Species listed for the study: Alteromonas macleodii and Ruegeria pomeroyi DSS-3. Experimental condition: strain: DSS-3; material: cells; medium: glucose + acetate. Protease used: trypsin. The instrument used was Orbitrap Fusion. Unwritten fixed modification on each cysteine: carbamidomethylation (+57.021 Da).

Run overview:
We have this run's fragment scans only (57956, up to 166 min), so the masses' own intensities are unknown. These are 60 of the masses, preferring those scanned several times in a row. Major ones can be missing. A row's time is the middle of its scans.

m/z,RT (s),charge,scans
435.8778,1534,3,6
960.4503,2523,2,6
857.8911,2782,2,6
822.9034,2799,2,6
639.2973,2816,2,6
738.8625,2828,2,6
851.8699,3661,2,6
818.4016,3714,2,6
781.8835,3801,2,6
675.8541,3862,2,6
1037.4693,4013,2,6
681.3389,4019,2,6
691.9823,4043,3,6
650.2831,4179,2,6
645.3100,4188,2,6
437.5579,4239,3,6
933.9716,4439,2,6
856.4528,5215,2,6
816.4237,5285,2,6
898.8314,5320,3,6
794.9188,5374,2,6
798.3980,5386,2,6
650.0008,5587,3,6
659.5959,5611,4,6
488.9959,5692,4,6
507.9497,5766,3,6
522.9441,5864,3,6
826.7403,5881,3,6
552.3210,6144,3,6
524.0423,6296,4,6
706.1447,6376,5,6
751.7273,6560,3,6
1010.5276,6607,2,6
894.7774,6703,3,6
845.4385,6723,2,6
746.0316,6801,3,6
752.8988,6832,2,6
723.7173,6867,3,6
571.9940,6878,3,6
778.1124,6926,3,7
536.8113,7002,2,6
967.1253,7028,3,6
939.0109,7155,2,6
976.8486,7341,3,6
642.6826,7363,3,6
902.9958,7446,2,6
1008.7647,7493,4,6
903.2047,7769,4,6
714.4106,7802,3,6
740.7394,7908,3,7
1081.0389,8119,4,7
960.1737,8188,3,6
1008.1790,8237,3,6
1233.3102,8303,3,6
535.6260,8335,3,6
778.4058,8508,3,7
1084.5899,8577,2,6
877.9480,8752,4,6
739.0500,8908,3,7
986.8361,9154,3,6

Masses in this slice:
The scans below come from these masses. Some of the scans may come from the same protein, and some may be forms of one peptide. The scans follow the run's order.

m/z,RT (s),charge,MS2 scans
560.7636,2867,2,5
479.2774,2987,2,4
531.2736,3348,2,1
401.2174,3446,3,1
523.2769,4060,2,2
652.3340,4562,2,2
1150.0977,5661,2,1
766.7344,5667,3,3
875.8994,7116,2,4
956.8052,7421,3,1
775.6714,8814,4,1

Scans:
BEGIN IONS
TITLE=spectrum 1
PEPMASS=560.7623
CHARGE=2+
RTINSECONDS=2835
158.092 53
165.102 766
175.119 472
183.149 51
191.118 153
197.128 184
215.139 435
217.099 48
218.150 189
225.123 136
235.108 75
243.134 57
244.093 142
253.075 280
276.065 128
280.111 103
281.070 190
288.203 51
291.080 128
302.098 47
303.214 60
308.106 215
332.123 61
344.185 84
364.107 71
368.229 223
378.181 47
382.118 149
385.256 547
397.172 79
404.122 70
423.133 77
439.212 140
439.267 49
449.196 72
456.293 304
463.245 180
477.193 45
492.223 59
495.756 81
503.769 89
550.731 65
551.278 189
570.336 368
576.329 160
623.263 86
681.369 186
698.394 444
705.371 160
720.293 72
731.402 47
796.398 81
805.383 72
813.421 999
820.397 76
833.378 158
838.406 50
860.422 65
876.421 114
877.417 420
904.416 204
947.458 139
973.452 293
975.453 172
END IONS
ID: FCDQNAPLR (99%)
Protein: Enoyl-[acyl-carrier-protein] reductase [NADH] (fabI-3, Q5LKE2)
Annotation: y1 (175.119), y2 (288.203), y3 (385.256), y4 (456.293), y5 (570.336), y6 (698.394), y7 (813.421), y8 (973.452), b2 (308.106), b3 (423.133), y1-NH3 (158.092), y3-NH3 (368.229), y4-NH3 (439.267), y6-NH3 (681.369), y7-NH3 (796.398), a2 (280.111), internal-DQ (244.093), internal-CD (276.065), internal-CDQ (404.122)
Another precursor seems to contribute: ELGDELCKR [z=2] - b2 (243.134), y2 (303.214), y3 (463.245), y4 (576.329), y5 (705.371), y6 (820.397), y7 (877.417)

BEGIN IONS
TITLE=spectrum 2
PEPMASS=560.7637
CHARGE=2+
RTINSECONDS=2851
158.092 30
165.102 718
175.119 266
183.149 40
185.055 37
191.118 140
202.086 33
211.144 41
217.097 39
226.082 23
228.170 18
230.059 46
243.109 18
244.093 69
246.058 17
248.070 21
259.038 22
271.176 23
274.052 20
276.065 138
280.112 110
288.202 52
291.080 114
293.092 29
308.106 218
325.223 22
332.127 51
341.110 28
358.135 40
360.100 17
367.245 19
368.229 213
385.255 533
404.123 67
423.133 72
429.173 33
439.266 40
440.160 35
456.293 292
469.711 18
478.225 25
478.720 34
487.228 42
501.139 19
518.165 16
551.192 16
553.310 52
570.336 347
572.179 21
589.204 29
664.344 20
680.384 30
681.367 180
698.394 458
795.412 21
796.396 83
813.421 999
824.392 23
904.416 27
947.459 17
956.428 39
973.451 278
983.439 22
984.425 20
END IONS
The same precursor as scan 1 and at about the same time. Shared peaks include scan 1's y1, y2, y3, y4, y5, y6, y7 and y8.
ID: FCDQNAPLR (99%)
Protein: Enoyl-[acyl-carrier-protein] reductase [NADH] (fabI-3, Q5LKE2)
Annotation: y1 (175.119), y2 (288.202), y3 (385.255), y4 (456.293), y5 (570.336), y6 (698.394), y7 (813.421), y8 (973.451), y8 2+ (487.228), b2 (308.106), b3 (423.133), b4 (551.192), y1-NH3 (158.092), y2-NH3 (271.176), y3-H2O (367.245), y3-NH3 (368.229), y4-NH3 (439.266), y5-NH3 (553.310), y6-NH3 (681.367), y7-H2O (795.412), y7-NH3 (796.396), y8-NH3 (956.428), y8-H2O 2+ (478.225), y8-NH3 2+ (478.720), a2 (280.112), internal-PL-CO (183.149), internal-PL (211.144), internal-QN (243.109), internal-DQ (244.093), internal-CD-CO (248.070), internal-CD (276.065), internal-DQN (358.135), internal-CDQ (404.123), internal-DQNA (429.173), internal-CDQN (518.165)

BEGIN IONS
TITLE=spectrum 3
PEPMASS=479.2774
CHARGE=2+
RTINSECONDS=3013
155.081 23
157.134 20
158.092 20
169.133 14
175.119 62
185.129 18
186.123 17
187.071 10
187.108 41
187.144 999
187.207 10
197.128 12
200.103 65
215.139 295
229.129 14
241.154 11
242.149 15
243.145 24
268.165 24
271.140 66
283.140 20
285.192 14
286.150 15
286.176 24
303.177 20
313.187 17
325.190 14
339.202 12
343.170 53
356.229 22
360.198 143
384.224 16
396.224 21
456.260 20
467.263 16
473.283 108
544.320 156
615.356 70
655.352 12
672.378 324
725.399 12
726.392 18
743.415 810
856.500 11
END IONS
ID: TLAGAAIGGAR (99%)
Protein: Enoyl-[acyl-carrier-protein] reductase [NADH] (fabI-3, Q5LKE2)
Annotation: y1 (175.119), y3 (303.177), y4 (360.198), y5 (473.283), y6 (544.320), y7 (615.356), y8 (672.378), y9 (743.415), y10 (856.500), b2 (215.139), b3 (286.176), y1-NH3 (158.092), y2-NH3 (229.129), y3-NH3 (286.150), y4-NH3 (343.170), y5-NH3 (456.260), y8-NH3 (655.352), y9-NH3 (726.392), b2-H2O (197.128), b3-H2O (268.165), b4-H2O (325.190), b5-H2O (396.224), b6-H2O (467.263), a2 (187.144), internal-LA-CO (157.134), internal-LA (185.129), internal-AGA (200.103), internal-LAG (242.149), internal-AGAA (271.140), internal-LAGA (313.187)

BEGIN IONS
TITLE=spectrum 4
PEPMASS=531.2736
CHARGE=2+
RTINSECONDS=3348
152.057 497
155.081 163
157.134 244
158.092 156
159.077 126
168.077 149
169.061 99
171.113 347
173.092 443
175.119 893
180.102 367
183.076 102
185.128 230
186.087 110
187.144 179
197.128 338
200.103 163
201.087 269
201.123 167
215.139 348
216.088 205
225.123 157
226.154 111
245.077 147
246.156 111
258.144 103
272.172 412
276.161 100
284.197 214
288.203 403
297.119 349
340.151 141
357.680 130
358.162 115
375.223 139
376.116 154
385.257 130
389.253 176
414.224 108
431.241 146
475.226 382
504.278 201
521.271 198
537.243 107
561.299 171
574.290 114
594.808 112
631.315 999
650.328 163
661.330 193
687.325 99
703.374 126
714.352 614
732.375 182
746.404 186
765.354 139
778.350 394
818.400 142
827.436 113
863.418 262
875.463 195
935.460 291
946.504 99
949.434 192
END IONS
ID: GLIM(+15.99)GVANDR (99%)
Protein: Enoyl-[acyl-carrier-protein] reductase [NADH] (fabI-3, Q5LKE2)
Annotation: y1 (175.119), y4 (475.226), y5 (574.290), y6 (631.315), y7 (778.350), b2 (171.113), b3 (284.197), y1-NH3 (158.092), y7-CH4SO (714.352), y8-CH4SO (827.436)
Another precursor seems to contribute: IATLTEHFK [z=2] - b2 (185.128), y3 (431.241), y5 (661.330), y7 (875.463), y8 (946.504)

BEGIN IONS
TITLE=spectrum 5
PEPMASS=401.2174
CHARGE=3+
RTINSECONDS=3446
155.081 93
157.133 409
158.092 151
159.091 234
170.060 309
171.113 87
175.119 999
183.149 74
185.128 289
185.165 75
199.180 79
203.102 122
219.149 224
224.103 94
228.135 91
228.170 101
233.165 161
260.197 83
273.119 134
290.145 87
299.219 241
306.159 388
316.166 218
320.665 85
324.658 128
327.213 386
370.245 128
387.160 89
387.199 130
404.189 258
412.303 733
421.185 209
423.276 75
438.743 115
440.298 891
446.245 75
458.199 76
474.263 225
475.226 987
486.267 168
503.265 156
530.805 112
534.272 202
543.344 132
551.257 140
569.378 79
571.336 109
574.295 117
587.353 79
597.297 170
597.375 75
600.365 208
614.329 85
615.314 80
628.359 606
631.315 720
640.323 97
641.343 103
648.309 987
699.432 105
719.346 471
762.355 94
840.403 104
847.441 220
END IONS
Relative to scan 4, this peptide measures about 140.10 Da heavier. Shared peaks include that scan's y1, y4, y5 and y6.
ID: RGLIMGVANDR (90%)
Protein: Enoyl-[acyl-carrier-protein] reductase [NADH] (fabI-3, Q5LKE2)
Annotation: y1 (175.119), y2 (290.145), y3 (404.189), y4 (475.226), y5 (574.295), y6 (631.315), y7 (762.355), b3 (327.213), b4 (440.298), b5 (571.336), b6 (628.359), y1-NH3 (158.092), y2-NH3 (273.119), y3-NH3 (387.160), y4-NH3 (458.199), b4-NH3 (423.276), a3 (299.219), a4 (412.303), a5 (543.344), a6 (600.365), internal-GL (171.113), internal-GVA (228.135)
Another precursor seems to contribute: IAAVKAPGFGDR [z=3] - b2 (185.128), y5 (551.257), y6 (648.309), y7 (719.346), y8 (847.441)

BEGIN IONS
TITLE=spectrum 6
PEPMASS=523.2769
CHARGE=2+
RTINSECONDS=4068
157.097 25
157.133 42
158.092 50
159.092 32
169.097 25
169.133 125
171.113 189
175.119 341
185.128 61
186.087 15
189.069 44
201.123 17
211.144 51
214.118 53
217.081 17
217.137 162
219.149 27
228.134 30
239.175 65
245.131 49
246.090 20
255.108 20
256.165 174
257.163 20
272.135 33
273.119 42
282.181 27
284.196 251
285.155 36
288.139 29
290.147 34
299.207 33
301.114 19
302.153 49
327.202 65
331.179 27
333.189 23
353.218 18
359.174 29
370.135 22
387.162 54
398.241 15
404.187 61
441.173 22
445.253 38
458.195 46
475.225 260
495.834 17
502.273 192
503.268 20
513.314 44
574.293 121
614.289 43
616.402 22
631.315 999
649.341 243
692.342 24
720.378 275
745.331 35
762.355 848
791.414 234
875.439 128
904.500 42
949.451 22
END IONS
Against scan 4, this peptide measures about 15.99 Da lighter. Recurring here: that scan's b2, b3, y1, y4, y5 and y6. Shifted by that mass: that scan's y7 to 762.355.
ID: GLIMGVANDR (99%)
Protein: Enoyl-[acyl-carrier-protein] reductase [NADH] (fabI-3, Q5LKE2)
Annotation: y1 (175.119), y2 (290.147), y3 (404.187), y4 (475.225), y5 (574.293), y6 (631.315), y7 (762.355), y8 (875.439), b2 (171.113), b3 (284.196), y1-NH3 (158.092), y2-H2O (272.135), y2-NH3 (273.119), y3-NH3 (387.162), y4-NH3 (458.195), y6-NH3 (614.289), y7-NH3 (745.331), internal-GV (157.097), internal-AN (186.087), internal-MG (189.069), internal-IM-CO (217.137), internal-GVA (228.134), internal-IM (245.131), internal-VAN (285.155), internal-MGV (288.139), internal-AND (301.114), internal-IMG (302.153), internal-MGVA (359.174)
Another precursor seems to contribute: AALAAFGGVNR [z=2] - b3 (256.165), b4 (327.202), b5 (398.241), y4 (445.253), y5 (502.273), y6 (649.341), y7 (720.378), y8 (791.414), y9 (904.500)

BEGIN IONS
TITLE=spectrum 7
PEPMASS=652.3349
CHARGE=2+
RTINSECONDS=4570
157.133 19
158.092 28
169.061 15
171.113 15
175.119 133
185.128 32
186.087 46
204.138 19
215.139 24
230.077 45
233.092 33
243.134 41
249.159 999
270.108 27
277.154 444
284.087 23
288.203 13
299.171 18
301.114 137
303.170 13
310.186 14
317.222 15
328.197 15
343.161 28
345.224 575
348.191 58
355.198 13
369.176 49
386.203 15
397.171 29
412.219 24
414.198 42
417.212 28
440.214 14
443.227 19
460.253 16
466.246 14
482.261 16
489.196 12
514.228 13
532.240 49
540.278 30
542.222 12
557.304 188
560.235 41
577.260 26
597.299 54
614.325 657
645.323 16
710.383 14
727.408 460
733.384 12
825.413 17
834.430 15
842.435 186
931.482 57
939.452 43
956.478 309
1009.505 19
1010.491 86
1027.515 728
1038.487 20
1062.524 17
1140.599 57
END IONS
ID: YLANDLGPDGIR (99%)
Protein: Enoyl-[acyl-carrier-protein] reductase [NADH] (fabI-3, Q5LKE2)
Annotation: y1 (175.119), y2 (288.203), y3 (345.224), y4 (460.253), y5 (557.304), y6 (614.325), y7 (727.408), y8 (842.435), y9 (956.478), y10 (1027.515), y11 (1140.599), b2 (277.154), b3 (348.191), b5 (577.260), y1-NH3 (158.092), y3-NH3 (328.197), y4-NH3 (443.227), y5-NH3 (540.278), y6-NH3 (597.299), y7-NH3 (710.383), y8-NH3 (825.413), y9-NH3 (939.452), y10-H2O (1009.505), y10-NH3 (1010.491), b5-NH3 (560.235), a2 (249.159), internal-LA-CO (157.133), internal-LG (171.113), internal-LA (185.128), internal-AN (186.087), internal-ND (230.077), internal-GPD (270.108), internal-LAN (299.171), internal-AND (301.114), internal-NDL (343.161), internal-LAND (414.198)

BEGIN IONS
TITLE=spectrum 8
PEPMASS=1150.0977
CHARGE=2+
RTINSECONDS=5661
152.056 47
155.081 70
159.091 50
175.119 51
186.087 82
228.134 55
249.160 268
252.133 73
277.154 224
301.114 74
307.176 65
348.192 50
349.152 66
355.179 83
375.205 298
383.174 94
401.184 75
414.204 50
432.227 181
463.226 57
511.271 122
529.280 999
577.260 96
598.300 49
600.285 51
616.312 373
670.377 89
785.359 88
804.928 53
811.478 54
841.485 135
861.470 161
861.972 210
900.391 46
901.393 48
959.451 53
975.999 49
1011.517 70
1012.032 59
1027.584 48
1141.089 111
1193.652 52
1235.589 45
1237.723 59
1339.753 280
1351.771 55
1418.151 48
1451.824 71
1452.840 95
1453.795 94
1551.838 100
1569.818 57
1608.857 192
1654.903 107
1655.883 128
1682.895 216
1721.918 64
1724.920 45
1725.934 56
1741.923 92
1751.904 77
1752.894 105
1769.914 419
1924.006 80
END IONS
ID: YLANDLGPDGIRVNAISPGPMK picked at isotope +1 (99%)
Protein: Enoyl-[acyl-carrier-protein] reductase [NADH] (fabI-3, Q5LKE2)
Annotation: y3 (375.205), y4 (432.227), y5 (529.280), y6 (616.312), y13 (1339.753), y13 2+ (670.377), y15 (1551.838), y16 (1608.857), y16 2+ (804.928), y17 (1721.918), y17 2+ (861.470), y19 2+ (975.999), y20 2+ (1011.517), b2 (277.154), b3 (348.192), b5 (577.260), b9 (959.451), b15 (1569.818), b16 (1682.895), b17 (1769.914), b19 (1924.006), y6-H2O (598.300), b17-H2O (1751.904), b17-NH3 (1752.894), a2 (249.160), a17 (1741.923), p-NH3 2+ (1141.089), internal-GP (155.081), internal-AN (186.087), internal-PGP (252.133), internal-AND (301.114), internal-PGPM (383.174), y17 2+ isotope (861.972)

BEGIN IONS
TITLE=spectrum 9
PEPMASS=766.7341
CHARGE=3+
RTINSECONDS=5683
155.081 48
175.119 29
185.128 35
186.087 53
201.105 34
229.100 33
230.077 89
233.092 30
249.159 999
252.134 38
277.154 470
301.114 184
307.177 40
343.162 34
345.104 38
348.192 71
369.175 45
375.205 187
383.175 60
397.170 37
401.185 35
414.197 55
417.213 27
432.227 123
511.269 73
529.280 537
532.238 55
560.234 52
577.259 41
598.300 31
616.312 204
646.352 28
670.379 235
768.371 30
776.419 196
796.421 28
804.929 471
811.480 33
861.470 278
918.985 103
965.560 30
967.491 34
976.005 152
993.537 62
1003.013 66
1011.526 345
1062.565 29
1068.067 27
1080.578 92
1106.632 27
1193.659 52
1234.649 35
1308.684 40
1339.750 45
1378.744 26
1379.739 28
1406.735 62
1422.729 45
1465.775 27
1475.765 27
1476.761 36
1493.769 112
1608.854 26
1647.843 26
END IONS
Against scan 7, this peptide measures about 994.53 Da heavier. Recurring here: that scan's b2, b3 and b5. Moved by the same mass: scan 7's y3 to 1339.750 (y13 here), y6 to 1608.854 (y16 here).
ID: YLANDLGPDGIRVNAISPGPMK (99%)
Protein: Enoyl-[acyl-carrier-protein] reductase [NADH] (fabI-3, Q5LKE2)
Annotation: y3 (375.205), y4 (432.227), y5 (529.280), y6 (616.312), y13 (1339.750), y13 2+ (670.379), y15 2+ (776.419), y16 (1608.854), y16 2+ (804.929), y17 2+ (861.470), y18 2+ (918.985), y19 2+ (976.005), y20 2+ (1011.526), y21 2+ (1068.067), b2 (277.154), b3 (348.192), b5 (577.259), y6-H2O (598.300), y16-NH3 2+ (796.421), y19-NH3 2+ (967.491), y20-NH3 2+ (1003.013), b5-NH3 (560.234), a2 (249.159), internal-GP (155.081), internal-LA (185.128), internal-AN (186.087), internal-PM-CO (201.105), internal-PM (229.100), internal-ND (230.077), internal-PGP (252.134), internal-AND (301.114), internal-NDL (343.162), internal-PGPM (383.175), internal-LAND (414.197)

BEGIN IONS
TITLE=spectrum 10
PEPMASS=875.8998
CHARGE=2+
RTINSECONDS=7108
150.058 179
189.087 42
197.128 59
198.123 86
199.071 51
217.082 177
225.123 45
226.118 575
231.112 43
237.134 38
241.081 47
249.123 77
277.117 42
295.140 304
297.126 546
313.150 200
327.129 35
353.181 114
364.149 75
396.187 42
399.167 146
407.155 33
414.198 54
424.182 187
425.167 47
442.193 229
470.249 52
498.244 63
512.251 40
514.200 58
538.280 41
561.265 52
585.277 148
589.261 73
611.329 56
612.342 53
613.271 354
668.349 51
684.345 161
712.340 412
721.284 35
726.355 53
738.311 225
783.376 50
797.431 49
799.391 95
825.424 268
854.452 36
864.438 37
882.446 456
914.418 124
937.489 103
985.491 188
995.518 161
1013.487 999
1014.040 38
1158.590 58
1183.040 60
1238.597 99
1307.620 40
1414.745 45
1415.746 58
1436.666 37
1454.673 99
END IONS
ID: VDGGFHVLGMPQSEFM (99%)
Protein: Enoyl-[acyl-carrier-protein] reductase [NADH] (fabI-3, Q5LKE2)
Annotation: y1 (150.058), y2 (297.126), y6 (738.311), b6 (613.271), b7 (712.340), b8 (825.424), b9 (882.446), b10 (1013.487), b12 (1238.597), b14 (1454.673), y6-NH3 (721.284), b9-H2O (864.438), b10-H2O 2+ (498.244), b13-H2O (1307.620), b14-H2O (1436.666), a6 (585.277), a7 (684.345), a8 (797.431), a9 (854.452), a10 (985.491), internal-SE-CO (189.087), internal-PQ-CO (198.123), internal-SE-H2O (199.071), internal-SE (217.082), internal-PQ (226.118), internal-HV (237.134), internal-EF-CO (249.123), internal-EF (277.117), internal-PQS-H2O (295.140), internal-PQS (313.150), internal-SEF (364.149), internal-PQSE (442.193), internal-PQSEF (589.261)

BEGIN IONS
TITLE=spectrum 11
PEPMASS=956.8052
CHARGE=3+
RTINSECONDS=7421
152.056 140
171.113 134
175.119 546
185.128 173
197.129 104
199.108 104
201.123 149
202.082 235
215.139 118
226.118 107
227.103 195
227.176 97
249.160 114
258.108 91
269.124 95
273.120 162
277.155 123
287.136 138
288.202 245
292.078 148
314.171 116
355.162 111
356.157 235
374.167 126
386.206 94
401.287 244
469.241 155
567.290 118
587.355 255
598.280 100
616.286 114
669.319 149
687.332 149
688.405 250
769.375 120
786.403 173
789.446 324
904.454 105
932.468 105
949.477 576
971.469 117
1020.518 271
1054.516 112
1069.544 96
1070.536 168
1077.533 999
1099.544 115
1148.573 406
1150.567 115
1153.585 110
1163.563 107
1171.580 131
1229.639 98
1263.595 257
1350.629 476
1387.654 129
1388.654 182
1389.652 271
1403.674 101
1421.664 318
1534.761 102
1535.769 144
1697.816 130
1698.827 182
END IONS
ID: SNATLEAVGGTAVYLASDAGACTTGEIIR (99%)
Protein: Enoyl-[acyl-carrier-protein] reductase [NADH] (fabI-3, Q5LKE2)
Annotation: y1 (175.119), y2 (288.202), y3 (401.287), y5 (587.355), y6 (688.405), y7 (789.446), y8 (949.477), y9 (1020.518), y10 (1077.533), y11 (1148.573), y12 (1263.595), y13 (1350.629), y14 (1421.664), y15 (1534.761), y16 (1697.816), b2 (202.082), b3 (273.120), b4 (374.167), b6 (616.286), b7 (687.332), b8 (786.403), b13 (1171.580), y14-H2O (1403.674), b4-H2O (356.157), b5-H2O (469.241), b6-H2O (598.280), b7-H2O (669.319), b8-NH3 (769.375), b12-H2O (1054.516), b13-H2O (1153.585), internal-AV (171.113), internal-LA (185.128), internal-TL-H2O (197.129), internal-TL (215.139), internal-II (227.176), internal-YL-CO (249.160), internal-NAT-H2O (269.124), internal-YL (277.155), internal-NAT (287.136), internal-LEA (314.171), y15 isotope (1535.769), y16 isotope (1698.827)

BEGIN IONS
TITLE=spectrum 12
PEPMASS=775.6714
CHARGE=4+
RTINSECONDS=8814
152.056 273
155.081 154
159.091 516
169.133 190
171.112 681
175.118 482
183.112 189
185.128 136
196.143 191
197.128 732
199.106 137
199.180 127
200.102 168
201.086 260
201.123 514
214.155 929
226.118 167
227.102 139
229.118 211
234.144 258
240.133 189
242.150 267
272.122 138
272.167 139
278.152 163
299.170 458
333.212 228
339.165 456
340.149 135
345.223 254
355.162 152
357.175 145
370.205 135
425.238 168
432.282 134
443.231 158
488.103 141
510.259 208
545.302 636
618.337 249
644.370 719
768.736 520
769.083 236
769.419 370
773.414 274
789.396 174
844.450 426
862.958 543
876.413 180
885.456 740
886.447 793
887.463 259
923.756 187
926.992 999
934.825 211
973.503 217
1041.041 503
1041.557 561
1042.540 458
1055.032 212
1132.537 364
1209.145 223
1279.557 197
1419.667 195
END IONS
ID: no reliable match
Part of the spectrum fits: GIQAAEISAILKDQIKNFGQEAEVAEIGR [z=4] - b2 (171.112), y1 (175.118), b3 (299.170), y3 (345.223), y5 (545.302), y6 (644.370), y7 (773.414), y8 (844.450)

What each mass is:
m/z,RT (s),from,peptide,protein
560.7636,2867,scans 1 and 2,FCDQNAPLR,fabI-3
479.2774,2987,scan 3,TLAGAAIGGAR,fabI-3
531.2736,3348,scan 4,GLIM(+15.99)GVANDR,fabI-3
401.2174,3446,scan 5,RGLIMGVANDR,fabI-3
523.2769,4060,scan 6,GLIMGVANDR,fabI-3
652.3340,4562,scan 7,YLANDLGPDGIR,fabI-3
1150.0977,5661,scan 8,YLANDLGPDGIRVNAISPGPMK picked at isotope +1,fabI-3
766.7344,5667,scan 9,YLANDLGPDGIRVNAISPGPMK,fabI-3
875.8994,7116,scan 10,VDGGFHVLGMPQSEFM,fabI-3
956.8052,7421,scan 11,SNATLEAVGGTAVYLASDAGACTTGEIIR,fabI-3
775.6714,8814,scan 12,unassigned,-

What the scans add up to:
- Scans 1, 2, 3, 4, 5, 6, 7, 8, 9, 10 and 11: 8 peptides of Enoyl-[acyl-carrier-protein] reductase [NADH] (fabI-3, Q5LKE2). These scans cover residues 9-19, 173-205 and 210-263 of its 263 residues.